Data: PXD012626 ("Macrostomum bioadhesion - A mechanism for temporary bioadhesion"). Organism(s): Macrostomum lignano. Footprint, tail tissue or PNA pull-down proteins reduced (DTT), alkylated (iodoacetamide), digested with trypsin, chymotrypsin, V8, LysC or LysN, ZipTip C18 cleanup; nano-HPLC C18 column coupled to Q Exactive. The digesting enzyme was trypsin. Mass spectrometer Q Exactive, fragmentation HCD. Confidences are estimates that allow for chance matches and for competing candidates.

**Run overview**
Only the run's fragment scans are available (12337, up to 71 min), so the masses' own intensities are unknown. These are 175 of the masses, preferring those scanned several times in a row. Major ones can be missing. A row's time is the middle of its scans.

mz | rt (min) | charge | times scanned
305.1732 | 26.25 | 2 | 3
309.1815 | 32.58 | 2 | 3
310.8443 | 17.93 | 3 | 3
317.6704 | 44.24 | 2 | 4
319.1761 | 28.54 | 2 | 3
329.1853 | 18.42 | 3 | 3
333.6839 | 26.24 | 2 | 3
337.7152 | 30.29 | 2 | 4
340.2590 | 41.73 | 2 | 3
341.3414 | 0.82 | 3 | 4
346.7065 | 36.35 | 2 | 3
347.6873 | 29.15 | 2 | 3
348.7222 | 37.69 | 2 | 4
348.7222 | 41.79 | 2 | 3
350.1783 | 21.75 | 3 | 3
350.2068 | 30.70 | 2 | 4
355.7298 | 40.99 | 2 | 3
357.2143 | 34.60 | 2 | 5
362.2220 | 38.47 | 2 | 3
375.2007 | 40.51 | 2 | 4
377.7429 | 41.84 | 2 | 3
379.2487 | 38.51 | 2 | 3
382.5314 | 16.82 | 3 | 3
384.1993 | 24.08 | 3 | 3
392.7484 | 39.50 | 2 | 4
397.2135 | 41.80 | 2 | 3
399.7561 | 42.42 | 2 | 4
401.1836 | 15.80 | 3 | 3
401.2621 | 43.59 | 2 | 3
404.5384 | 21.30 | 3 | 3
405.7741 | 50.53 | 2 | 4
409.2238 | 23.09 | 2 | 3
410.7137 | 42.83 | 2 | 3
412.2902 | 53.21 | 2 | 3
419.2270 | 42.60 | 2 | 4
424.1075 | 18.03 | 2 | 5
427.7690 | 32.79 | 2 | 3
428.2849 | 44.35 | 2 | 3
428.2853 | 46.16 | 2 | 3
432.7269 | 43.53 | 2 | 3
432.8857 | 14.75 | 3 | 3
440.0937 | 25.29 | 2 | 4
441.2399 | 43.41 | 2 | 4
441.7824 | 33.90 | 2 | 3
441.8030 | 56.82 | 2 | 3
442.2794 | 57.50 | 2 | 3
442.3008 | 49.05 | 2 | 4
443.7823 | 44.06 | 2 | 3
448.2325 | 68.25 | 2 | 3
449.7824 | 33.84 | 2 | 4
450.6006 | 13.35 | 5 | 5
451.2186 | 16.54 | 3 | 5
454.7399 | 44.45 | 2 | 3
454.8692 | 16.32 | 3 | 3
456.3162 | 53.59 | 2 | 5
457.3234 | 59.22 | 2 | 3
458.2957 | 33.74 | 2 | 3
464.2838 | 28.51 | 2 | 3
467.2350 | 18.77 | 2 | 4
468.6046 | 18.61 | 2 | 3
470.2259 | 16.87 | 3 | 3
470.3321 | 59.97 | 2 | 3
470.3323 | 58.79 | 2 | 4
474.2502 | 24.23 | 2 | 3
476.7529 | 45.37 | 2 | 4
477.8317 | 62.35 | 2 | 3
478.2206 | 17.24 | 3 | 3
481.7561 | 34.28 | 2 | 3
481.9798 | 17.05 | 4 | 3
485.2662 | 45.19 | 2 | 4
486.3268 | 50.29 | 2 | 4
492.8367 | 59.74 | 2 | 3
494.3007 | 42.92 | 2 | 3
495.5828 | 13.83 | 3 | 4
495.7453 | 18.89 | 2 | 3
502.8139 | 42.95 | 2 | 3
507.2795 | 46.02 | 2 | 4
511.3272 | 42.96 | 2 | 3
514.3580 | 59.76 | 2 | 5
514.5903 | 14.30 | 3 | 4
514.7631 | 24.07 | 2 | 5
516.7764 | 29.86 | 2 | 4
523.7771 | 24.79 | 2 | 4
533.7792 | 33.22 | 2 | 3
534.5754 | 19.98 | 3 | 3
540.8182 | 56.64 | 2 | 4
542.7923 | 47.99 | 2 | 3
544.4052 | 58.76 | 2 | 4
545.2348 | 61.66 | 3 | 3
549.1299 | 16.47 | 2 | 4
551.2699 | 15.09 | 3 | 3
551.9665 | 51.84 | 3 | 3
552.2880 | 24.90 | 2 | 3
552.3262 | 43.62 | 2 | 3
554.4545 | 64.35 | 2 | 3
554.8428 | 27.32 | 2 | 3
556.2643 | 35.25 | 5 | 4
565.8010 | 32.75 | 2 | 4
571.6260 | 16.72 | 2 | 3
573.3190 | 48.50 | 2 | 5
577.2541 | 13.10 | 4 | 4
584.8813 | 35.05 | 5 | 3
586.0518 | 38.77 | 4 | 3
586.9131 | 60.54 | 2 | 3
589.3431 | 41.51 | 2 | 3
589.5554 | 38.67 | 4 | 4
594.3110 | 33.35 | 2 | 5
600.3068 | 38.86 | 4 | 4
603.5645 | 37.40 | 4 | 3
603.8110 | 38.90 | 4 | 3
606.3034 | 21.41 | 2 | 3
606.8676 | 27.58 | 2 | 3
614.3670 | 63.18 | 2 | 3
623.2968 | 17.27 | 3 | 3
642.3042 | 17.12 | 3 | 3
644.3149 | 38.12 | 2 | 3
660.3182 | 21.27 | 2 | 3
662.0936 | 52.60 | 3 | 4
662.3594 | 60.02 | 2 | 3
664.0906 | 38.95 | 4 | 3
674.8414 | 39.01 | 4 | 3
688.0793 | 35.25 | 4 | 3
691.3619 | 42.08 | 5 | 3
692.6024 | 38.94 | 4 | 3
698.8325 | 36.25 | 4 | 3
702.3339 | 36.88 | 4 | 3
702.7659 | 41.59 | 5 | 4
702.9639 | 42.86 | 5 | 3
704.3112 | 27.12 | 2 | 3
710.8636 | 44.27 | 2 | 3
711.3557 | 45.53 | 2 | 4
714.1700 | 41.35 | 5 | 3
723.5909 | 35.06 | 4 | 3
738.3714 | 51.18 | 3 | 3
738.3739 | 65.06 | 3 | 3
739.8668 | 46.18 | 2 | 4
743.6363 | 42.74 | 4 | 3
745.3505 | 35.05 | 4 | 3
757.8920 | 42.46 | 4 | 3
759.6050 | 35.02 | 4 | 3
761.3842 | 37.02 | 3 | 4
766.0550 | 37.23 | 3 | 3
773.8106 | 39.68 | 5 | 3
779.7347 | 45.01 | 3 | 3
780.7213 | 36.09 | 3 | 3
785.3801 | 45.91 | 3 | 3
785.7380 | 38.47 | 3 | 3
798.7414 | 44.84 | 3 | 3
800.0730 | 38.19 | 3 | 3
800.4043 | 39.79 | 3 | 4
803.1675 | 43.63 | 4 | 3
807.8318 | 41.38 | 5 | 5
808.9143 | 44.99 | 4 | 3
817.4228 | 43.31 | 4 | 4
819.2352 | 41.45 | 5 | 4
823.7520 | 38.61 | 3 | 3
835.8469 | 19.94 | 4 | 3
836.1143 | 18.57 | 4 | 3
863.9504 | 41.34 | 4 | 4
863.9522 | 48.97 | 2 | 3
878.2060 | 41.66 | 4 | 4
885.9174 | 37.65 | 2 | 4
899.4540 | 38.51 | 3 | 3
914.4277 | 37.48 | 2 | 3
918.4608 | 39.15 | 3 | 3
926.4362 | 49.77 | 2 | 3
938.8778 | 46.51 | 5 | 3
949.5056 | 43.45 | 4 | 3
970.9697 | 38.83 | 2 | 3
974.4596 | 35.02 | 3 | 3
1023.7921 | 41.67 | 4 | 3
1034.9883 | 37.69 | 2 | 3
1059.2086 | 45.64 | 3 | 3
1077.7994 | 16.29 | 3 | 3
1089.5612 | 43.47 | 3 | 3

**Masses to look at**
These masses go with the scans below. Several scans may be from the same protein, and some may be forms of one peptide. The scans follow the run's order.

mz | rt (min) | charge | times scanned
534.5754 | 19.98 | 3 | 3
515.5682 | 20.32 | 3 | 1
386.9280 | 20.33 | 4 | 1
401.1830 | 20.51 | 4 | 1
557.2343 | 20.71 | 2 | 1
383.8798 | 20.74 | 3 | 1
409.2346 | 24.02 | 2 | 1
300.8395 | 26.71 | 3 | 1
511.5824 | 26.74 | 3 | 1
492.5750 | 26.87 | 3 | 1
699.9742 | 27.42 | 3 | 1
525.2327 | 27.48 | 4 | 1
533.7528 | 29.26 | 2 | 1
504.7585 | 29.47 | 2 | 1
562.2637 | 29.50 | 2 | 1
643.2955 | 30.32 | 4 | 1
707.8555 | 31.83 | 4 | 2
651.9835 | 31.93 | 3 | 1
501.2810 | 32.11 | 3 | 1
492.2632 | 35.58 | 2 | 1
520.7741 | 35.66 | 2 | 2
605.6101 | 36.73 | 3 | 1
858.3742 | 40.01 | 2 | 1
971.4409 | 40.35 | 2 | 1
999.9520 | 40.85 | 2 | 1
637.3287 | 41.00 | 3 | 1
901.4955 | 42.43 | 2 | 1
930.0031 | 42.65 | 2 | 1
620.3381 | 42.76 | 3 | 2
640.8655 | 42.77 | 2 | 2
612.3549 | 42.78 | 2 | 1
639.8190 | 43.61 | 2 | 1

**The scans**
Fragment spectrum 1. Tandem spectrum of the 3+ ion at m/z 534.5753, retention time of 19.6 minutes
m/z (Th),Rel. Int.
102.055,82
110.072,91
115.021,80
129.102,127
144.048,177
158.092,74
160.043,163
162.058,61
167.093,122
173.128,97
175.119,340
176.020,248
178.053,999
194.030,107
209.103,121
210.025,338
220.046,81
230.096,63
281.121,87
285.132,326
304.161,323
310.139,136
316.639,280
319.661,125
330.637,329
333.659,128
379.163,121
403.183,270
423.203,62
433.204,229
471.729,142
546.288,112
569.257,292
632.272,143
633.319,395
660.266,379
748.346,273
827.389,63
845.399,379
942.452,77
Assignment: AHH[Carbamidomethyl]PC[Carbamidomethyl]PPDSIEER, probability 55%; or [Carbamidomethyl]-AHHPC[Carbamidomethyl]PPDSIEER, probability 20%
These differ only in where the modification sits.
Assignments (first sequence):
102.055: E immonium
110.072: H immonium
158.092: y1-NH3
175.119: y1
209.103: b2
304.161: y2
310.139: int PPD
330.637: b5^2+
379.163: b6^2+
403.183: b3
423.203: y7^2+
433.204: y3
471.729: y8^2+
546.288: y4
632.272: a5
633.319: y5
660.266: b5
748.346: y6
827.389: y7-H2O
845.399: y7
942.452: y8

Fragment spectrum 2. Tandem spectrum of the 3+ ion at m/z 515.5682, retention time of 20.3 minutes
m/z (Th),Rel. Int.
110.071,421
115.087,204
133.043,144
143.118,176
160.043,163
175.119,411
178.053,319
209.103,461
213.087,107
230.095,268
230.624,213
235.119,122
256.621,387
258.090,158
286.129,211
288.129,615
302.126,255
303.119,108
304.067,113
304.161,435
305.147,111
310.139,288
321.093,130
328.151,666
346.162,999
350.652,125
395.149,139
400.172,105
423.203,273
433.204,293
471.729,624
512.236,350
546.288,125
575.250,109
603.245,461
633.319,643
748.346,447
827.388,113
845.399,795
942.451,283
Assignment: AHHPC[Carbamidomethyl]PPDSIEER, probability 99%
Assignments:
110.071: H immonium
133.043: C(cam) immonium
175.119: y1
209.103: b2
213.087: int PD
230.095: int PC[Carbamidomethyl]-CO
235.119: int HP
258.090: int PC[Carbamidomethyl]
302.126: b5^2+
304.161: y2
310.139: int PPD
328.151: b3-H2O
346.162: b3
350.652: b6^2+
395.149: int HPC[Carbamidomethyl]
423.203: y7^2+
433.204: y3
471.729: y8^2+
546.288: y4
575.250: a5
603.245: b5
633.319: y5
748.346: y6
827.388: y7-H2O
845.399: y7
942.451: y8

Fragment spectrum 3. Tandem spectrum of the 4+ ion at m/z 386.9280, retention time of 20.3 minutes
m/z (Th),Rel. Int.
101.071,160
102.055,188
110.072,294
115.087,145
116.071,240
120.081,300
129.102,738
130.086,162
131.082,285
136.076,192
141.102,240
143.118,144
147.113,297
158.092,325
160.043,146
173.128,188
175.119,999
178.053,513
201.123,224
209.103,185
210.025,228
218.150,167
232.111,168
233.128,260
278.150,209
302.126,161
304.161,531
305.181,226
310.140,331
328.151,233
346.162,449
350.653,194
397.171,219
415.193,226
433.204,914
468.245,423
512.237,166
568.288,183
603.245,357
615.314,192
Same neutral mass as scan 2, at another charge and at about the same time. The peaks in common include scan 2's b2, b3, b5, b5^2+, b6^2+, y1, y2 and y3.
Assignment: AHHPC[Carbamidomethyl]PPDSIEER, probability 99%
Assignments:
102.055: E immonium
110.072: H immonium
158.092: y1-NH3
173.128: int SI-CO
175.119: y1
201.123: int SI
209.103: b2
302.126: b5^2+
304.161: y2
310.140: int PPD
328.151: b3-H2O
346.162: b3
350.653: b6^2+
397.171: int PPDS
415.193: y3-H2O
433.204: y3
603.245: b5
615.314: y5-H2O

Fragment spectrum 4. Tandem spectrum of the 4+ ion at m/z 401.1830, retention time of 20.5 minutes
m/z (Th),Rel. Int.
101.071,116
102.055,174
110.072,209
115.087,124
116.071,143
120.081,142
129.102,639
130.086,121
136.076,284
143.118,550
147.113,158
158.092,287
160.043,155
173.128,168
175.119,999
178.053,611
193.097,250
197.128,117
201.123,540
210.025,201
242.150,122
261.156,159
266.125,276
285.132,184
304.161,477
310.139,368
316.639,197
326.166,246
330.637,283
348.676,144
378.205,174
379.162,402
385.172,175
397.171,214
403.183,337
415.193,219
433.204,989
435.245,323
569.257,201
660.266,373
Against scan 3, this peptide measures about 57.02 Da heavier. Shared peaks include that scan's y1, y2 and y3. Shifted by that mass, divided by the ion's charge: scan 3's b2 to 266.125, b3 to 403.183, b5 to 660.266, b5^2+ to 330.637, b6^2+ to 379.162.
Assignment: [Carbamidomethyl]-AHHPC[Carbamidomethyl]PPDSIEER, probability 50%; or AH[Carbamidomethyl]HPC[Carbamidomethyl]PPDSIEER, probability 20%
These differ only in where the modification sits.
Assignments (first sequence):
101.071: a1
102.055: E immonium
110.072: H immonium
158.092: y1-NH3
173.128: int SI-CO
175.119: y1
201.123: int SI
266.125: b2
304.161: y2
310.139: int PPD
330.637: b5^2+
379.162: b6^2+
385.172: b3-H2O
397.171: int PPDS
403.183: b3
415.193: y3-H2O
433.204: y3
660.266: b5

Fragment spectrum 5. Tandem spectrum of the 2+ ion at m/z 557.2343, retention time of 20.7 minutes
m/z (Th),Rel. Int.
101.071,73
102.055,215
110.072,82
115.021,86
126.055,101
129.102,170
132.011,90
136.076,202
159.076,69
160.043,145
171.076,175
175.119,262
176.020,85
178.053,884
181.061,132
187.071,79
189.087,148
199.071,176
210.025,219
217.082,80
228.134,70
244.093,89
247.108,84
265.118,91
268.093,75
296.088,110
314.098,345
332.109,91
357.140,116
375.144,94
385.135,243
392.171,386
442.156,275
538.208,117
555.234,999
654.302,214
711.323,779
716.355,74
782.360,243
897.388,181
Assignment: ESDAGVYGC[Carbamidomethyl]R, probability 99%
Assignments:
102.055: a1
136.076: Y immonium
159.076: int DA-CO
175.119: y1
187.071: int DA
189.087: a2
199.071: b2-H2O
217.082: b2
228.134: int AGV
244.093: int DAG
314.098: b3-H2O
332.109: b3
375.144: y3-NH3
385.135: b4-H2O
392.171: y3
442.156: b5-H2O
538.208: y4-NH3
555.234: y4
654.302: y5
711.323: y6
782.360: y7
897.388: y8

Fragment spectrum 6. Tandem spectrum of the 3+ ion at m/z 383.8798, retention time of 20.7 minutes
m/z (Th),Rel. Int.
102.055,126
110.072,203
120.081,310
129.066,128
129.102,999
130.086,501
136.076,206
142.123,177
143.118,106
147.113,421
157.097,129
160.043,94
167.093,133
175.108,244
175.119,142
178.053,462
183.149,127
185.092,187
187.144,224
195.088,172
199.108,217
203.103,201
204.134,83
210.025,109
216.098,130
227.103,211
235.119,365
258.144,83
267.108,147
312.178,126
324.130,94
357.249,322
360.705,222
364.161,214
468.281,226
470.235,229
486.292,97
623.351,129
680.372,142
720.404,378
Assignment: ITTNPHEPLK, probability 99%
Assignments:
102.055: E immonium
110.072: H immonium
129.102: y1-H2O
130.086: y1-NH3
147.113: y1
187.144: a2
312.178: y5^2+
357.249: y3
360.705: y6^2+
364.161: int PHE
468.281: y4-H2O
486.292: y4
623.351: y5
720.404: y6

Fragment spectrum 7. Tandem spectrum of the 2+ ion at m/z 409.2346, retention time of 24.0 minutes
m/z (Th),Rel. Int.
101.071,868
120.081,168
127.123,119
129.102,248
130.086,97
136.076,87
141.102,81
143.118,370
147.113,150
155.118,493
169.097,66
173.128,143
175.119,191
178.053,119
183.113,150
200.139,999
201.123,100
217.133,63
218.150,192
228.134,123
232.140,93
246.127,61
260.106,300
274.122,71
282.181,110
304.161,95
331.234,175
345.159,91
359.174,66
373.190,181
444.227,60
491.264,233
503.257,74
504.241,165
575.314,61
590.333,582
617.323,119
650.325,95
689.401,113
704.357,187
Assignment: [Carbamidomethyl]-AVVC[Carbamidomethyl]LAK, probability 85%
Assignments:
101.071: a1
129.102: y1-H2O
130.086: y1-NH3
147.113: y1
200.139: a2
201.123: y2-NH3
218.150: y2
228.134: b2
246.127: int C[Carbamidomethyl]L-CO
260.106: int VC[Carbamidomethyl]
274.122: int C[Carbamidomethyl]L
331.234: y3
345.159: int C[Carbamidomethyl]LA
359.174: int VVC[Carbamidomethyl]
373.190: int VC[Carbamidomethyl]L
444.227: int VC[Carbamidomethyl]LA
491.264: y4
590.333: y5
689.401: y6

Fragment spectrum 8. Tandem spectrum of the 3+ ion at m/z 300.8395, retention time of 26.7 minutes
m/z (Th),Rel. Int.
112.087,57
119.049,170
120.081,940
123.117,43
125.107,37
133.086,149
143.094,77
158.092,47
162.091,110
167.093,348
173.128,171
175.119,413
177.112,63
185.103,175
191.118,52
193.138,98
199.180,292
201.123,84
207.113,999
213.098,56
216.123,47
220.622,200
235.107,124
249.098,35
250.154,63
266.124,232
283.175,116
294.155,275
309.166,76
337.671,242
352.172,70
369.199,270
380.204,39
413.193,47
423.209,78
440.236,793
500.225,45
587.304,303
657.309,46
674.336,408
Assignment: LLSFAH[Carbamidomethyl]R, probability 90%
Assignments:
112.087: R-NH3 immonium
120.081: F immonium
158.092: y1-NH3
173.128: int LS-CO
175.119: y1
185.103: y2^2+
199.180: a2
201.123: int LS
207.113: int SF-CO
220.622: y3^2+
235.107: int SF
266.124: int AH[Carbamidomethyl]
294.155: y4^2+
337.671: y5^2+
352.172: y2-NH3
369.199: y2
413.193: int FAH[Carbamidomethyl]
423.209: y3-NH3
440.236: y3
500.225: int SFAH[Carbamidomethyl]
587.304: y4
657.309: y5-NH3
674.336: y5

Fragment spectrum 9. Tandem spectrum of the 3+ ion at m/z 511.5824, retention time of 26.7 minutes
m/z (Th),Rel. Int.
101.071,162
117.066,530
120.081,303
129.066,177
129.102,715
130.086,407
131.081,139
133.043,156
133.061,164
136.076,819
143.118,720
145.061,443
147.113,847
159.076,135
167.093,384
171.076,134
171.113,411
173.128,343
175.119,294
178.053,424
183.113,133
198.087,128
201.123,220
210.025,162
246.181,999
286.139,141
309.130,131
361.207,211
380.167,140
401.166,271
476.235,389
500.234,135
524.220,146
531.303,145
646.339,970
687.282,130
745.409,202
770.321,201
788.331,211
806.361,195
Assignment: GSANH[Carbamidomethyl]YTVGIDDVK, probability 70%
Assignments:
117.066: a2
129.102: y1-H2O
130.086: y1-NH3
131.081: int SA-CO
136.076: Y immonium
143.118: int GI-CO
145.061: b2
147.113: y1
159.076: int SA
171.113: int GI
173.128: int TV-CO
183.113: int TV-H2O
198.087: b3-H2O
201.123: int TV
246.181: y2
286.139: int GID
309.130: int NH[Carbamidomethyl]
361.207: y3
380.167: int ANH[Carbamidomethyl]
401.166: int GIDD
476.235: y4
524.220: b5
646.339: y6
687.282: b6
745.409: y7
770.321: b7-H2O
788.331: b7

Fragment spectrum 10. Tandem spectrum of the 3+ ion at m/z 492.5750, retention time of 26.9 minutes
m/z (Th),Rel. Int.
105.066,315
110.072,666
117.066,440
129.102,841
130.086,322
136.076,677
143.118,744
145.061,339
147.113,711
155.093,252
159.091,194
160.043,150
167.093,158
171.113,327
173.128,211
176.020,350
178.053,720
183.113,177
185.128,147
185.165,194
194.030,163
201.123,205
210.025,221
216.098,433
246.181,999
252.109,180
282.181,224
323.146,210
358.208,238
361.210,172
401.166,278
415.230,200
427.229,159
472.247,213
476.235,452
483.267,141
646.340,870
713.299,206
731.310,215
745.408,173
Assignment: GSANHYTVGIDDVK, probability 99%
Assignments:
110.072: H immonium
117.066: a2
129.102: y1-H2O
130.086: y1-NH3
136.076: Y immonium
143.118: int GI-CO
145.061: b2
147.113: y1
171.113: int GI
173.128: int TV-CO
183.113: int TV-H2O
201.123: int TV
216.098: b3
246.181: y2
252.109: int NH
323.146: int ANH
361.210: y3
401.166: int GIDD
476.235: y4
646.340: y6
713.299: b7-H2O
731.310: b7
745.408: y7

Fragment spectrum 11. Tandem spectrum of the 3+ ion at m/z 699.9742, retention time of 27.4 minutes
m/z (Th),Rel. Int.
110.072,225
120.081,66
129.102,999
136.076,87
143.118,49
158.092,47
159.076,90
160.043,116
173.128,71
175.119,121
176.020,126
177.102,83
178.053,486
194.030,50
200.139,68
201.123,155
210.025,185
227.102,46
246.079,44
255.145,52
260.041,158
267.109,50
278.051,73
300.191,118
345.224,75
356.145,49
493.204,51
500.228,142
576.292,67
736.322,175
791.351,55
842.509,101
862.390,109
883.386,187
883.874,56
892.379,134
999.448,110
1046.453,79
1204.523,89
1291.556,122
Assignment: DAKPEEHSGTYFC[Carbamidomethyl]QC[Carbamidomethyl]IR, probability 99%
Assignments:
110.072: H immonium
120.081: F immonium
136.076: Y immonium
158.092: y1-NH3
159.076: a2
175.119: y1
356.145: int PEE
493.204: int PEEH
576.292: y4
736.322: y5
883.386: y6
883.874: y14-NH3^2+
892.379: y14^2+
1046.453: y7
1204.523: y9
1291.556: y10

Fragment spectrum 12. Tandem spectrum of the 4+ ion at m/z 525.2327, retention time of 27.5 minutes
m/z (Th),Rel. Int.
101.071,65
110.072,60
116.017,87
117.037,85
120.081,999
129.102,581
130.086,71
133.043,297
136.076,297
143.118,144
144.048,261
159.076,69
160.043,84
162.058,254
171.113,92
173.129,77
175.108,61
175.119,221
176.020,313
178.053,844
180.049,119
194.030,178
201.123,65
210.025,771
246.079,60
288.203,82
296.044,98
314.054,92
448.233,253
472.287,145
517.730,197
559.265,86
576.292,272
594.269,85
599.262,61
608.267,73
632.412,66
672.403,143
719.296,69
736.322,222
Same neutral mass as scan 11, in a different charge state and at about the same time. Recurring here: scan 11's y1, y4 and y5.
Assignment: DAKPEEHSGTYFC[Carbamidomethyl]QC[Carbamidomethyl]IR, probability 90%
Assignments:
101.071: Q immonium
110.072: H immonium
120.081: F immonium
133.043: C(cam) immonium
136.076: Y immonium
159.076: a2
175.119: y1
288.203: y2
448.233: y3
517.730: b10-H2O^2+
559.265: y4-NH3
576.292: y4
599.262: b11-H2O^2+
608.267: b11^2+
719.296: y5-NH3
736.322: y5

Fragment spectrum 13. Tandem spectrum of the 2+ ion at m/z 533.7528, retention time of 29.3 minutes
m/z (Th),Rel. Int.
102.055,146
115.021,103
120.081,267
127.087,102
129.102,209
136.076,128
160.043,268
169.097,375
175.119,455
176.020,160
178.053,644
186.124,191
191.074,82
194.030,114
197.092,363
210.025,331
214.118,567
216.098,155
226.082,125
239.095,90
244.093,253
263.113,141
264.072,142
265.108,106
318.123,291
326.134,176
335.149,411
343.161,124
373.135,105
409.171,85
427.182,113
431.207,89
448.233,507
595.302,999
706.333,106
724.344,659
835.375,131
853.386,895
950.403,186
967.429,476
Assignment: VNEEFLC[Carbamidomethyl]R, probability 99%
Assignments:
102.055: E immonium
120.081: F immonium
175.119: y1
186.124: a2
197.092: b2-NH3
214.118: b2
216.098: int NE-CO
226.082: int NE-H2O
244.093: int NE
318.123: y2-NH3
326.134: b3-NH3
335.149: y2
343.161: b3
373.135: int NEE
431.207: y3-NH3
448.233: y3
595.302: y4
706.333: y5-H2O
724.344: y5
835.375: y6-H2O
853.386: y6
950.403: y7-NH3
967.429: y7

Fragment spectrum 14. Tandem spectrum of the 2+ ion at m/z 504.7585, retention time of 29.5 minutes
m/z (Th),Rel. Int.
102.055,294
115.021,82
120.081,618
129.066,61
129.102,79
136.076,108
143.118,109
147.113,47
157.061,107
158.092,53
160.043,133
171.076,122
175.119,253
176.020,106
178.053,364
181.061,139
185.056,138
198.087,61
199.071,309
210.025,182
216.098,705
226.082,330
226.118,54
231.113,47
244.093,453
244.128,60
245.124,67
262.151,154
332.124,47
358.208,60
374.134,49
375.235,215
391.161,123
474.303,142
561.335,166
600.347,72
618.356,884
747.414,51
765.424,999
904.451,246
Assignment: NEFGSVISR, probability 99%
Assignments:
102.055: E immonium
120.081: F immonium
158.092: y1-NH3
175.119: y1
216.098: a2
226.082: b2-H2O
226.118: int GSV-H2O
244.093: b2
244.128: int GSV
245.124: y2-NH3
262.151: y2
358.208: y3-NH3
374.134: b3-NH3
375.235: y3
391.161: b3
474.303: y4
561.335: y5
600.347: y6-H2O
618.356: y6
747.414: y7-H2O
765.424: y7

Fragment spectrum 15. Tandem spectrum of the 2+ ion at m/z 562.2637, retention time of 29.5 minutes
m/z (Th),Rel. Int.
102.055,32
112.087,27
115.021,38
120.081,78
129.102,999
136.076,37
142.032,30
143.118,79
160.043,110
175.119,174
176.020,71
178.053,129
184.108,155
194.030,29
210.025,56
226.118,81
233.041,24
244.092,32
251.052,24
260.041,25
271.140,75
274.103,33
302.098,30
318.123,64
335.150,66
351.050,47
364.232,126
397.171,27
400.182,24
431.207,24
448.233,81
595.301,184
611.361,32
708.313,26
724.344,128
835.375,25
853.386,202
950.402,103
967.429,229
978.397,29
Compared with scan 13, the neutral mass is about 57.02 Da heavier. Recurring here: that scan's y1, y2, y3, y4, y5, y6 and y7. Shifted by that mass: scan 13's b2 to 271.140, b3 to 400.182.
Assignment: [Carbamidomethyl]-VNEEFLC[Carbamidomethyl]R, probability 85%
Assignments:
102.055: E immonium
112.087: R-NH3 immonium
120.081: F immonium
129.102: a1
175.119: y1
244.092: int NE
271.140: b2
318.123: y2-NH3
335.150: y2
400.182: b3
431.207: y3-NH3
448.233: y3
595.301: y4
724.344: y5
835.375: y6-H2O
853.386: y6
950.402: y7-NH3
967.429: y7

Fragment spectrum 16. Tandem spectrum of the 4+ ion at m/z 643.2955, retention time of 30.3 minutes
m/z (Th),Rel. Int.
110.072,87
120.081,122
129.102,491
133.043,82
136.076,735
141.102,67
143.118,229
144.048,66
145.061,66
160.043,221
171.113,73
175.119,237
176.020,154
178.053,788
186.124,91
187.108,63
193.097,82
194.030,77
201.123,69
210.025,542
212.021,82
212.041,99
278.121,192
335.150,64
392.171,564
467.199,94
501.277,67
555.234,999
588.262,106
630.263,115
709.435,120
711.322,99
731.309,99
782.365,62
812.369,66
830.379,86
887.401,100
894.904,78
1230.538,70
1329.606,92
Against scan 5, this peptide measures about 1456.70 Da heavier. Recurring here: scan 5's y1, y3, y4, y6 and y7.
Assignment: GSANHYTVGIDDVKESDAGVYGC[Carbamidomethyl]R, probability 99%
Assignments:
110.072: H immonium
133.043: C(cam) immonium
136.076: Y immonium
143.118: int GI-CO
145.061: b2
171.113: int GI
175.119: y1
201.123: int TV
278.121: y4^2+
335.150: y2
392.171: y3
467.199: b5
555.234: y4
630.263: b6
711.322: y6
731.309: b7
782.365: y7
812.369: b8-H2O
830.379: b8
887.401: b9
894.904: b17^2+
1230.538: b12
1329.606: b13

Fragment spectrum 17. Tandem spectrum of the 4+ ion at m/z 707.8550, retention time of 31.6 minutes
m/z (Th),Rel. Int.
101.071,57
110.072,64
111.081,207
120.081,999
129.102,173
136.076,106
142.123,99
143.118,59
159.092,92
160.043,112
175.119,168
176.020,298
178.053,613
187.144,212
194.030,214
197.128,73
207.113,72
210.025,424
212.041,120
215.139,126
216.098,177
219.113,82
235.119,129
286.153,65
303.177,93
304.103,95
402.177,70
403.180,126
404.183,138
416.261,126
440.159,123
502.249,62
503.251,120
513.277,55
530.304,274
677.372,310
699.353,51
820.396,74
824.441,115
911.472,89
Assignment: ITTNPHEPLKDH[Carbamidomethyl]STTSTSFFNLQR, probability 15%; or ITTNPH[Carbamidomethyl]EPLKDHSTTSTSFFNLQR, probability 15%
These differ only in where the modification sits.
Assignments (first sequence):
101.071: Q immonium
110.072: H immonium
120.081: F immonium
175.119: y1
187.144: a2
197.128: b2-H2O
215.139: b2
216.098: int TN
235.119: int PH
286.153: y2-NH3
303.177: y2
416.261: y3
513.277: y4-NH3
530.304: y4
677.372: y5
824.441: y6
911.472: y7

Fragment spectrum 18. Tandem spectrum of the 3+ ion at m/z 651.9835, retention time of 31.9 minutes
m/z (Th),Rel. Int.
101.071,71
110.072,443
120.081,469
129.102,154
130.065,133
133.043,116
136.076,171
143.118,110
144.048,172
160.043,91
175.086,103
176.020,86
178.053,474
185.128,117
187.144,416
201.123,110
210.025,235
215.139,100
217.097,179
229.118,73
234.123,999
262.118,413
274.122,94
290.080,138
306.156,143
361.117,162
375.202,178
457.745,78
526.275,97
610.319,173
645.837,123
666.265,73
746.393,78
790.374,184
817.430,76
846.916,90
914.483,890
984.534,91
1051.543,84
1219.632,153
Assignment: NFIC[Carbamidomethyl]EAPAHPAAQRPQF, probability 99%
Assignments:
101.071: Q immonium
110.072: H immonium
120.081: F immonium
133.043: C(cam) immonium
234.123: a2
262.118: b2
274.122: int IC[Carbamidomethyl]
290.080: int C[Carbamidomethyl]E
306.156: int PAH
361.117: int C[Carbamidomethyl]EA
375.202: b3
457.745: y8^2+
526.275: y9^2+
610.319: y11^2+
645.837: y12^2+
746.393: y6
790.374: y14^2+
817.430: y7
846.916: y15^2+
914.483: y8
1051.543: y9
1219.632: y11

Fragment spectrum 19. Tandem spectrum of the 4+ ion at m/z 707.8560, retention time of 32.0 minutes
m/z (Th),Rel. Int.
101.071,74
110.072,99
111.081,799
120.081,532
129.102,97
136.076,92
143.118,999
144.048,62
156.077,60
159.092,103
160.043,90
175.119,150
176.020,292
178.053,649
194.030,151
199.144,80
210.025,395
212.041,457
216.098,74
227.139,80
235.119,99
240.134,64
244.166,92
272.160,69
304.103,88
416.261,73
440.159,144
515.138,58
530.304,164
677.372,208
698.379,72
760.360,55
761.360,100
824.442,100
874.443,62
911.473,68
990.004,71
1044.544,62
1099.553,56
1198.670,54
Assignment: [Carbamidomethyl]-ITTNPHEPLKDHSTTSTSFFNLQR, probability 35%
Assignments:
101.071: Q immonium
110.072: H immonium
120.081: F immonium
143.118: a1
175.119: y1
244.166: a2
272.160: b2
416.261: y3
530.304: y4
677.372: y5
824.442: y6
911.473: y7
990.004: y17^2+
1099.553: y9

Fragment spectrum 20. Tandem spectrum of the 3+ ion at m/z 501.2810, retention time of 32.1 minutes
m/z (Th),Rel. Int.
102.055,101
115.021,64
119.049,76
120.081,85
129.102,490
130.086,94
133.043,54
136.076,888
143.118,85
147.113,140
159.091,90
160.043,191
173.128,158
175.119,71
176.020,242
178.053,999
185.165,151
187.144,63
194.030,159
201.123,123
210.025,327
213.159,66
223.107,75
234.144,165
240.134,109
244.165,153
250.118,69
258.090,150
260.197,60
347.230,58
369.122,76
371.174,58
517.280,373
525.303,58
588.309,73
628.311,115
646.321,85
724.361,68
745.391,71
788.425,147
Assignment: EKTIALTVEPC[Carbamidomethyl]IK, probability 90%
Assignments:
102.055: a1
129.102: y1-H2O
130.086: y1-NH3
133.043: C(cam) immonium
147.113: y1
240.134: b2-H2O
260.197: y2
517.280: y4
525.303: b5-H2O
628.311: y5-H2O
646.321: y5
745.391: y6

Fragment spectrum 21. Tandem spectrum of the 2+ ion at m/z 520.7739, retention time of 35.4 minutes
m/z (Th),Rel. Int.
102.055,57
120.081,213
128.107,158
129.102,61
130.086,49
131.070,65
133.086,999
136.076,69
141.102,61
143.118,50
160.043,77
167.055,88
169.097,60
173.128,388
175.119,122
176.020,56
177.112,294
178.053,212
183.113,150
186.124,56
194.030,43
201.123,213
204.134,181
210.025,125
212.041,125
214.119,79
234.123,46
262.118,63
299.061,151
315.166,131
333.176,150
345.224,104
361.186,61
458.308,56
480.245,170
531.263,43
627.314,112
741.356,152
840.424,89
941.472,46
Assignment: VTVNFFE[Carbamidomethyl]K, probability 40%; or VTVNFFEK[Carbamidomethyl], probability 35%
These differ only in where the modification sits.
Assignments (first sequence):
120.081: F immonium
129.102: y1-H2O
130.086: y1-NH3
173.128: a2
183.113: b2-H2O
201.123: b2
315.166: y2-H2O
333.176: y2
361.186: int VNF
480.245: y3
627.314: y4
741.356: y5
840.424: y6
941.472: y7

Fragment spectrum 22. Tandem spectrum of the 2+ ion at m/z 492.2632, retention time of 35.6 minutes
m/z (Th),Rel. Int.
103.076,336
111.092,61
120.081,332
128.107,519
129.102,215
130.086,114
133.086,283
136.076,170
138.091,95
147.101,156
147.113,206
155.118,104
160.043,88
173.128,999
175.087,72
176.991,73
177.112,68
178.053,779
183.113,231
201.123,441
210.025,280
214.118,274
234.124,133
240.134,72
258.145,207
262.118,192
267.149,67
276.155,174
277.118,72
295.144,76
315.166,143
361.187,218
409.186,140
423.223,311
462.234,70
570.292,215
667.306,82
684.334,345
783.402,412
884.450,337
Assignment: VTVNFFEK, probability 99%
Assignments:
120.081: F immonium
129.102: y1-H2O
130.086: y1-NH3
147.113: y1
173.128: a2
183.113: b2-H2O
201.123: b2
214.118: int VN
234.124: int NF-CO
258.145: y2-H2O
262.118: int NF
267.149: int FF-CO
276.155: y2
277.118: int FE
295.144: int FF
315.166: int TVN
361.187: int VNF
409.186: int NFF
423.223: y3
462.234: int TVNF
570.292: y4
667.306: y5-NH3
684.334: y5
783.402: y6
884.450: y7

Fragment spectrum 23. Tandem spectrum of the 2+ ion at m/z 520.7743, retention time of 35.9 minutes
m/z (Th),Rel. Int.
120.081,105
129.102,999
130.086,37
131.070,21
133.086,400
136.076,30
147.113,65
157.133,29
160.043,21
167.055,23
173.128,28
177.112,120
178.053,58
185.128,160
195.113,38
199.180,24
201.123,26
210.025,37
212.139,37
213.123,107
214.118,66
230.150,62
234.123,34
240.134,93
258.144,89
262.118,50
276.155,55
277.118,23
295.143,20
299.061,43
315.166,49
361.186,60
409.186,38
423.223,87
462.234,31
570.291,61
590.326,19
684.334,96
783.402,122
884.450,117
Against scan 22, the neutral mass is about 57.02 Da heavier. The peaks in common include scan 22's y1, y2, y3, y4, y5, y6 and y7. Moved by the same mass: scan 22's b2 to 258.144.
Assignment: [Carbamidomethyl]-VTVNFFEK, probability 85%
Assignments:
120.081: F immonium
129.102: a1
130.086: y1-NH3
147.113: y1
173.128: int TV-CO
201.123: int TV
214.118: int VN
230.150: a2
234.123: int NF-CO
240.134: b2-H2O
258.144: b2
262.118: int NF
276.155: y2
277.118: int FE
295.143: int FF
315.166: int TVN
361.186: int VNF
409.186: int NFF
423.223: y3
462.234: int TVNF
570.291: y4
684.334: y5
783.402: y6
884.450: y7

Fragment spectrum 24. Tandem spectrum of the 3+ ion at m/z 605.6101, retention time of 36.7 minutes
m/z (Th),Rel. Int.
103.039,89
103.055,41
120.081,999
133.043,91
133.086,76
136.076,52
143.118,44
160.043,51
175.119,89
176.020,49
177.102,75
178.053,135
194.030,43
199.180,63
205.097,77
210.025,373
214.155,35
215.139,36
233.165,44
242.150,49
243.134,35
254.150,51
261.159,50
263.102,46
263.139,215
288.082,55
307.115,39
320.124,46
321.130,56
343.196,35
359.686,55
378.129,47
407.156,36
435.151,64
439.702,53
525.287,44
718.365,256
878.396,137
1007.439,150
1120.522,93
Assignment: FGDDFLLEC[Carbamidomethyl]PC[Carbamidomethyl]TGKR, probability 99%
Assignments:
120.081: F immonium
133.043: C(cam) immonium
175.119: y1
177.102: a2
205.097: b2
215.139: int LE-CO
233.165: int FL-CO
243.134: int LE
261.159: int FL
263.102: int DF
288.082: int GDD
320.124: b3
359.686: y6^2+
378.129: int DDF
407.156: a4
435.151: b4
439.702: y7^2+
718.365: y6
878.396: y7
1007.439: y8
1120.522: y9

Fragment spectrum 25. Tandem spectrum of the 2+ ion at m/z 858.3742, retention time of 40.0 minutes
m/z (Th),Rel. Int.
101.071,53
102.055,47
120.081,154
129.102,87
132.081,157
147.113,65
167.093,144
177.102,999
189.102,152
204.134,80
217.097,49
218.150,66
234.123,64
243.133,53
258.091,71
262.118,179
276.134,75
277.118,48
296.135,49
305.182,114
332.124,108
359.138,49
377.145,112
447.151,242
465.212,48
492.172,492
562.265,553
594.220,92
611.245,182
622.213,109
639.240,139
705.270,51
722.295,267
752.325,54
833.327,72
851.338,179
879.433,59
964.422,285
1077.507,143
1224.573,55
Assignment: [Carbamidomethyl]-FGDDFLLEC[Carbamidomethyl]PC[Carbamidomethyl]TGK, probability 70%
Assignments:
102.055: E immonium
120.081: F immonium
129.102: y1-H2O
147.113: y1
177.102: a1
204.134: y2
234.123: a2
243.133: int LE
258.091: int C[Carbamidomethyl]P
262.118: b2
305.182: y3
359.138: b3-H2O
377.145: b3
465.212: y4
492.172: b4
562.265: y5
611.245: a5
639.240: b5
705.270: y6-NH3
722.295: y6
752.325: b6
833.327: y7-H2O
851.338: y7
964.422: y8
1077.507: y9
1224.573: y10

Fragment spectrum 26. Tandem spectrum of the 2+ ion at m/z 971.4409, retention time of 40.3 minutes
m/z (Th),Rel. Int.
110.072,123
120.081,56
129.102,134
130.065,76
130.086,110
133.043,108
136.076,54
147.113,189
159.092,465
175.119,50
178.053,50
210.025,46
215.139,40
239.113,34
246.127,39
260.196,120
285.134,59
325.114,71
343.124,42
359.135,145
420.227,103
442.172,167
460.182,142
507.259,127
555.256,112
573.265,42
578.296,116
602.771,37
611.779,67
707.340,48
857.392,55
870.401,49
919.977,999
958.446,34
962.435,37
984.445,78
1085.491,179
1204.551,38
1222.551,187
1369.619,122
Assignment: DGWTLFHTNYEASC[Carbamidomethyl]LK, probability 99%
Assignments:
110.072: H immonium
120.081: F immonium
129.102: y1-H2O
130.086: y1-NH3
133.043: C(cam) immonium
136.076: Y immonium
147.113: y1
159.092: W immonium
215.139: int TL
239.113: int HT
260.196: y2
285.134: int FH
359.135: b3
420.227: y3
442.172: b4-H2O
460.182: b4
507.259: y4
555.256: b5-H2O
573.265: b5
578.296: y5
602.771: y10-H2O^2+
611.779: y10^2+
707.340: y6
857.392: b7
870.401: y7
958.446: b8
962.435: p-H2O^2+
984.445: y8
1085.491: y9
1204.551: y10-H2O
1222.551: y10
1369.619: y11

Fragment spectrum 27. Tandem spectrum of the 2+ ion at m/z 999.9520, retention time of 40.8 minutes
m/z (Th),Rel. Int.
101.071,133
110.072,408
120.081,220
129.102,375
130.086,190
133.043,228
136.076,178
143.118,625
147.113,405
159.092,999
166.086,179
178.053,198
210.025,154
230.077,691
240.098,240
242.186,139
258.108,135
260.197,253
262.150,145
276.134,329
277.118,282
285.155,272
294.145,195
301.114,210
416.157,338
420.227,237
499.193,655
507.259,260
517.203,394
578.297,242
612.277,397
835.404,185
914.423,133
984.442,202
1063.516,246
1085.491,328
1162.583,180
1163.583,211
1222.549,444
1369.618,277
Compared with scan 26, the neutral mass is about 57.02 Da heavier. The peaks in common include that scan's y2, y3, y4, y5, y8, y9, y10 and y11. Moved by the same mass: that scan's b3 to 416.157, b4 to 517.203.
Assignment: [Carbamidomethyl]-DGWTLFHTNYEASC[Carbamidomethyl]LK, probability 75%
Assignments:
110.072: H immonium
120.081: F immonium
129.102: y1-H2O
130.086: y1-NH3
133.043: C(cam) immonium
136.076: Y immonium
147.113: y1
159.092: W immonium
230.077: b2
242.186: y2-H2O
260.197: y2
416.157: b3
420.227: y3
499.193: b4-H2O
507.259: y4
517.203: b4
578.297: y5
612.277: b5-H2O
984.442: y8
1085.491: y9
1222.549: y10
1369.618: y11

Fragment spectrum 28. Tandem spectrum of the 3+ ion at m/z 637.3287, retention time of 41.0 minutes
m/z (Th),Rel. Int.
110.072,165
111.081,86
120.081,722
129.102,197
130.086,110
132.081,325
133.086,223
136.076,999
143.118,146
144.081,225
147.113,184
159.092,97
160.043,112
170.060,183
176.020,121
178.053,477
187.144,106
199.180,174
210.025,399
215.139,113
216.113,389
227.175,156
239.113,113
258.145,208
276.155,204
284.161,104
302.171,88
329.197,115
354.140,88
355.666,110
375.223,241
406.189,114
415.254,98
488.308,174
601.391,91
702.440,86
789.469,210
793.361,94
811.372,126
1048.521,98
Assignment: WITH[Carbamidomethyl]DTFYSTLIVEK, probability 35%; or [Carbamidomethyl]-WITHDTFYSTLIVEK, probability 35%
These differ only in where the modification sits.
Assignments (first sequence):
110.072: H immonium
120.081: F immonium
129.102: y1-H2O
130.086: y1-NH3
136.076: Y immonium
147.113: y1
159.092: W immonium
187.144: int IT-CO
199.180: int LI-CO
215.139: int IT
227.175: int LI
258.145: y2-H2O
276.155: y2
284.161: int STL-H2O
302.171: int STL
355.666: b5^2+
375.223: y3
406.189: b6^2+
415.254: int STLI
488.308: y4
601.391: y5
702.440: y6
789.469: y7
793.361: b6-H2O
811.372: b6

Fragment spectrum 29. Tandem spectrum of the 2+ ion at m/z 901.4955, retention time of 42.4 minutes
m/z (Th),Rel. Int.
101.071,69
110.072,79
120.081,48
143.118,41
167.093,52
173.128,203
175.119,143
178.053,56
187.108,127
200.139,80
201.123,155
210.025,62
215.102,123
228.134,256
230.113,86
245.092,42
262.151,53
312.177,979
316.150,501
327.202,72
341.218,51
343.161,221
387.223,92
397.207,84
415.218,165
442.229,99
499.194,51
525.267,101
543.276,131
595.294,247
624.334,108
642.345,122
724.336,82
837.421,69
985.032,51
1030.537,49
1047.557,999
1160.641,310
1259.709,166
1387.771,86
Assignment: SIDVQVLPLLEPADHR, probability 99%
Assignments:
101.071: Q immonium
110.072: H immonium
173.128: a2
175.119: y1
187.108: int DV-CO
200.139: int VQ-CO
201.123: b2
215.102: int DV
228.134: int VQ
312.177: y2
316.150: b3
327.202: int VQV
341.218: int QVL
343.161: int DVQ
387.223: a4
397.207: b4-H2O
415.218: b4
442.229: int DVQV
525.267: b5-H2O
543.276: b5
595.294: y5
624.334: b6-H2O
642.345: b6
724.336: y6
837.421: y7
1030.537: y9-NH3
1047.557: y9
1160.641: y10
1259.709: y11
1387.771: y12

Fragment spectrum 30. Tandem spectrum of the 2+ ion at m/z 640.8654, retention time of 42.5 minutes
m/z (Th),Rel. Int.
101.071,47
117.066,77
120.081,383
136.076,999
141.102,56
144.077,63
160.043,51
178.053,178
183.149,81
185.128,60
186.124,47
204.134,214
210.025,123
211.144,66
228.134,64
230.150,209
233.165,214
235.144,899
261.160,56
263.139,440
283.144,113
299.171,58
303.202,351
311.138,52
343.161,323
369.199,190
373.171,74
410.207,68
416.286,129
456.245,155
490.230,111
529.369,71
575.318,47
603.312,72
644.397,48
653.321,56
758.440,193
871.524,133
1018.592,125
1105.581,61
Assignment: no confident match

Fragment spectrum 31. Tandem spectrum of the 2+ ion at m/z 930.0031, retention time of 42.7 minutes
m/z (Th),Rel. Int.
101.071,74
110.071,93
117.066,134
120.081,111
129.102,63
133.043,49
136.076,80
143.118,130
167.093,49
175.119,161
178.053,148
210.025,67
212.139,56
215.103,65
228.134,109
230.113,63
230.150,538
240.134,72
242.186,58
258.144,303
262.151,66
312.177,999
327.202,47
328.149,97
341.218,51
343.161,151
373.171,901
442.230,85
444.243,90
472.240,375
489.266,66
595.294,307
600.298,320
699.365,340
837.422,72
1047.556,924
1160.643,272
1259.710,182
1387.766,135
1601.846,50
Against scan 29, the neutral mass is about 57.02 Da heavier. Recurring here: that scan's y1, y2, y5, y7, y9, y10, y11 and y12. Shifted by that mass: that scan's b2 to 258.144, b3 to 373.171, b4 to 472.240, b5 to 600.298, b6 to 699.365.
Assignment: [Carbamidomethyl]-SIDVQVLPLLEPADHR, probability 75%
Assignments:
101.071: Q immonium
110.071: H immonium
117.066: a1
175.119: y1
215.103: int DV
228.134: int VQ
230.150: a2
240.134: b2-H2O
258.144: b2
312.177: y2
327.202: int VQV
341.218: int QVL
343.161: int DVQ
373.171: b3
442.230: int DVQV
444.243: a4
472.240: b4
595.294: y5
600.298: b5
699.365: b6
837.422: y7
1047.556: y9
1160.643: y10
1259.710: y11
1387.766: y12

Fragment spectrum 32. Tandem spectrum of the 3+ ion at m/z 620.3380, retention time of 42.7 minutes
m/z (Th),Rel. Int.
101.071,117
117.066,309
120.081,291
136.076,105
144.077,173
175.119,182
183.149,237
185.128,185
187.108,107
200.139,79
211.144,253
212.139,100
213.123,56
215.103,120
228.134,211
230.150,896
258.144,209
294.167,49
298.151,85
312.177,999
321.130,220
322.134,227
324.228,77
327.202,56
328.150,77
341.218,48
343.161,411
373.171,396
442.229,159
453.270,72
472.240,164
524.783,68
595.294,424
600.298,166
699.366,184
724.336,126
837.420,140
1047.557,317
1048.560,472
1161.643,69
Against scan 29, this peptide measures about 57.02 Da heavier. The peaks in common include that scan's y1, y2, y5, y6, y7 and y9. Shifted by that mass: scan 29's b2 to 258.144, b3 to 373.171, b4 to 472.240, b5 to 600.298, b6 to 699.366.
Assignment: [Carbamidomethyl]-SIDVQVLPLLEPADHR, probability 75%
Assignments:
101.071: Q immonium
117.066: a1
175.119: y1
183.149: int LP-CO
187.108: int DV-CO
200.139: int VQ-CO
211.144: int LP
215.103: int DV
228.134: int VQ
230.150: a2
258.144: b2
294.167: y2-H2O
298.151: y5^2+
312.177: y2
324.228: int LPL
327.202: int VQV
341.218: int QVL
343.161: int DVQ
373.171: b3
442.229: int DVQV
453.270: int PLLE
472.240: b4
595.294: y5
600.298: b5
699.366: b6
724.336: y6
837.420: y7
1047.557: y9

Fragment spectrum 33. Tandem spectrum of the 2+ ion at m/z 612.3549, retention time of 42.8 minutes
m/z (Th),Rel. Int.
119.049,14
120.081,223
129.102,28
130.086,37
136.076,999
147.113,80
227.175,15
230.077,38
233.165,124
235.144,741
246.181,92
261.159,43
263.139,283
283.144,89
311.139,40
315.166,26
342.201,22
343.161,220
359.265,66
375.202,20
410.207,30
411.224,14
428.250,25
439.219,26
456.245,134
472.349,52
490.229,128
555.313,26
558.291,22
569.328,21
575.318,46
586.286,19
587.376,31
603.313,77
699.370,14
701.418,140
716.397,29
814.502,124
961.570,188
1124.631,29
Assignment: VYFINDLIVK, probability 99%
Assignments:
120.081: F immonium
129.102: y1-H2O
130.086: y1-NH3
136.076: Y immonium
147.113: y1
227.175: int LI
230.077: int ND
233.165: int FI-CO
235.144: a2
246.181: y2
261.159: int FI
263.139: b2
283.144: int YF-CO
311.139: int YF
342.201: int DLI
343.161: int IND
359.265: y3
375.202: int FIN
410.207: b3
456.245: int INDL
472.349: y4
490.229: int FIND
587.376: y5
701.418: y6
814.502: y7
961.570: y8
1124.631: y9

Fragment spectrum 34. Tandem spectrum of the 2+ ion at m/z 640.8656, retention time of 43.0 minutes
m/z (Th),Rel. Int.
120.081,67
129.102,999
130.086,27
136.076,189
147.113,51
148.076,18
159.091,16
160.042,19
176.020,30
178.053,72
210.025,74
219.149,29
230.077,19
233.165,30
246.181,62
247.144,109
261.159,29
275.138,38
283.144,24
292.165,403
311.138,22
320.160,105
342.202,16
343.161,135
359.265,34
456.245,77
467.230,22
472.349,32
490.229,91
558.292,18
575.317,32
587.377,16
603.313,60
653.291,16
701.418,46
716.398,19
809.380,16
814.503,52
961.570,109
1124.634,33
Against scan 33, this peptide measures about 57.02 Da heavier. Recurring here: scan 33's y2, y3, y4, y5, y6, y7, y8 and y9. Moved by the same mass: that scan's b2 to 320.160, b3 to 467.230.
Assignment: [Carbamidomethyl]-VYFINDLIVK, probability 90%
Assignments:
120.081: F immonium
129.102: a1
130.086: y1-NH3
136.076: Y immonium
147.113: y1
230.077: int ND
233.165: int FI-CO
246.181: y2
261.159: int FI
283.144: int YF-CO
292.165: a2
311.138: int YF
320.160: b2
342.202: int DLI
343.161: int IND
359.265: y3
456.245: int INDL
467.230: b3
472.349: y4
490.229: int FIND
587.377: y5
701.418: y6
809.380: b6
814.503: y7
961.570: y8
1124.634: y9

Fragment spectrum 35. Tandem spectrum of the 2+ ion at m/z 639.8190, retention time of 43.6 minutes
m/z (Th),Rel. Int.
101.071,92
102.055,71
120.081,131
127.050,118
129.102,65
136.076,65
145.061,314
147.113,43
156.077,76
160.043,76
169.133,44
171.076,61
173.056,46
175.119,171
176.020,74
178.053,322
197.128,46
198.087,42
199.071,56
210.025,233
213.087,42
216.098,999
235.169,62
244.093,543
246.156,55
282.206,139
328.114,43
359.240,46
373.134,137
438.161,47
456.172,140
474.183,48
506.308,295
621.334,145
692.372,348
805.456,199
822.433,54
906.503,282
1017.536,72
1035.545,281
Assignment: [Carbamidomethyl]-DAETLADFLAR, probability 85%
Assignments:
102.055: E immonium
120.081: F immonium
145.061: a1
173.056: b1
175.119: y1
216.098: a2
244.093: b2
246.156: y2
359.240: y3
373.134: b3
456.172: b4-H2O
474.183: b4
506.308: y4
621.334: y5
692.372: y6
805.456: y7
906.503: y8
1017.536: y9-H2O
1035.545: y9

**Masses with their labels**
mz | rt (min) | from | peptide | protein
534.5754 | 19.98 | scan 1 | AHH[Carbamidomethyl]PC[Carbamidomethyl]PPDSIEER (uncertain) | Ig-like domain-containing protein (A0A1I8I158), if the peptide is right
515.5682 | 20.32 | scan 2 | AHHPC[Carbamidomethyl]PPDSIEER | Ig-like domain-containing protein (A0A1I8I158)
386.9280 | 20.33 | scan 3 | AHHPC[Carbamidomethyl]PPDSIEER | Ig-like domain-containing protein (A0A1I8I158)
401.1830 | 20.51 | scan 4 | [Carbamidomethyl]-AHHPC[Carbamidomethyl]PPDSIEER (uncertain) | Ig-like domain-containing protein (A0A1I8I158), if the peptide is right
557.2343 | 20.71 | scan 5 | ESDAGVYGC[Carbamidomethyl]R | Ig-like domain-containing protein (A0A1I8I158)
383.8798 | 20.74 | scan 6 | ITTNPHEPLK | Ig-like domain-containing protein (A0A1I8I158)
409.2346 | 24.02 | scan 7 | [Carbamidomethyl]-AVVC[Carbamidomethyl]LAK | Ig-like domain-containing protein (A0A1I8I158)
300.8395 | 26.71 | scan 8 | LLSFAH[Carbamidomethyl]R | Ig-like domain-containing protein (A0A1I8I158)
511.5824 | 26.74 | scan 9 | GSANH[Carbamidomethyl]YTVGIDDVK (uncertain) | Ig-like domain-containing protein (A0A1I8I158), if the peptide is right
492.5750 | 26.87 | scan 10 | GSANHYTVGIDDVK | Ig-like domain-containing protein (A0A1I8I158)
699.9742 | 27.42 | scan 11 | DAKPEEHSGTYFC[Carbamidomethyl]QC[Carbamidomethyl]IR | Ig-like domain-containing protein (A0A1I8I158)
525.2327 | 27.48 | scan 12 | DAKPEEHSGTYFC[Carbamidomethyl]QC[Carbamidomethyl]IR | Ig-like domain-containing protein (A0A1I8I158)
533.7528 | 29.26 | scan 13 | VNEEFLC[Carbamidomethyl]R | Ig-like domain-containing protein (A0A1I8I158)
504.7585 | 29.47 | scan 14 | NEFGSVISR | Ig-like domain-containing protein (A0A1I8I158)
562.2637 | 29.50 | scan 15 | [Carbamidomethyl]-VNEEFLC[Carbamidomethyl]R | Ig-like domain-containing protein (A0A1I8I158)
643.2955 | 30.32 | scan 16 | GSANHYTVGIDDVKESDAGVYGC[Carbamidomethyl]R | Ig-like domain-containing protein (A0A1I8I158)
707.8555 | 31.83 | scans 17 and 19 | [Carbamidomethyl]-ITTNPHEPLKDHSTTSTSFFNLQR (only a guess) | Ig-like domain-containing protein (A0A1I8I158), if the peptide is right
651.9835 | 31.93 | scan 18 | NFIC[Carbamidomethyl]EAPAHPAAQRPQF | Ig-like domain-containing protein (A0A1I8I158)
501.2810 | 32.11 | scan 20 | EKTIALTVEPC[Carbamidomethyl]IK | a variant or close relative of Ig-like domain-containing protein (A0A1I8I158)
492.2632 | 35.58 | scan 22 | VTVNFFEK | Ig-like domain-containing protein (A0A1I8I158)
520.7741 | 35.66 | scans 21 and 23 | [Carbamidomethyl]-VTVNFFEK | Ig-like domain-containing protein (A0A1I8I158)
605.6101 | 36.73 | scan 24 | FGDDFLLEC[Carbamidomethyl]PC[Carbamidomethyl]TGKR | Ig-like domain-containing protein (A0A1I8I158)
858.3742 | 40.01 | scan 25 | [Carbamidomethyl]-FGDDFLLEC[Carbamidomethyl]PC[Carbamidomethyl]TGK (uncertain) | Ig-like domain-containing protein (A0A1I8I158), if the peptide is right
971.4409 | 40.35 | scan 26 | DGWTLFHTNYEASC[Carbamidomethyl]LK | Ig-like domain-containing protein (A0A1I8I158)
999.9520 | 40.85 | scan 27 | [Carbamidomethyl]-DGWTLFHTNYEASC[Carbamidomethyl]LK (uncertain) | Ig-like domain-containing protein (A0A1I8I158), if the peptide is right
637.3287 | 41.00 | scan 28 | WITH[Carbamidomethyl]DTFYSTLIVEK (only a guess) | a variant or close relative of Ig-like domain-containing protein (A0A1I8I158), if the peptide is right
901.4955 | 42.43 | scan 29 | SIDVQVLPLLEPADHR | Ig-like domain-containing protein (A0A1I8I158)
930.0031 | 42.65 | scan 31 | [Carbamidomethyl]-SIDVQVLPLLEPADHR (uncertain) | Ig-like domain-containing protein (A0A1I8I158), if the peptide is right
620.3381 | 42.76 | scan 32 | [Carbamidomethyl]-SIDVQVLPLLEPADHR (uncertain) | Ig-like domain-containing protein (A0A1I8I158), if the peptide is right
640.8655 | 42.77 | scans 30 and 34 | [Carbamidomethyl]-VYFINDLIVK | Ig-like domain-containing protein (A0A1I8I158)
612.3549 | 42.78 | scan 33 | VYFINDLIVK | Ig-like domain-containing protein (A0A1I8I158)
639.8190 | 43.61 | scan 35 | [Carbamidomethyl]-DAETLADFLAR | Ig-like domain-containing protein (A0A1I8I158)

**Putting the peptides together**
- Scans 2, 3, 5, 6, 7, 8, 10, 11, 12, 13, 14, 15, 16, 18, 20, 22, 23, 24, 26, 29, 33, 34 and 35: 18 peptides of Ig-like domain-containing protein (A0A1I8I158) or of its close relatives. Scans 1, 4, 9, 17, 19, 21, 25, 27, 28, 31 and 32 may belong here too.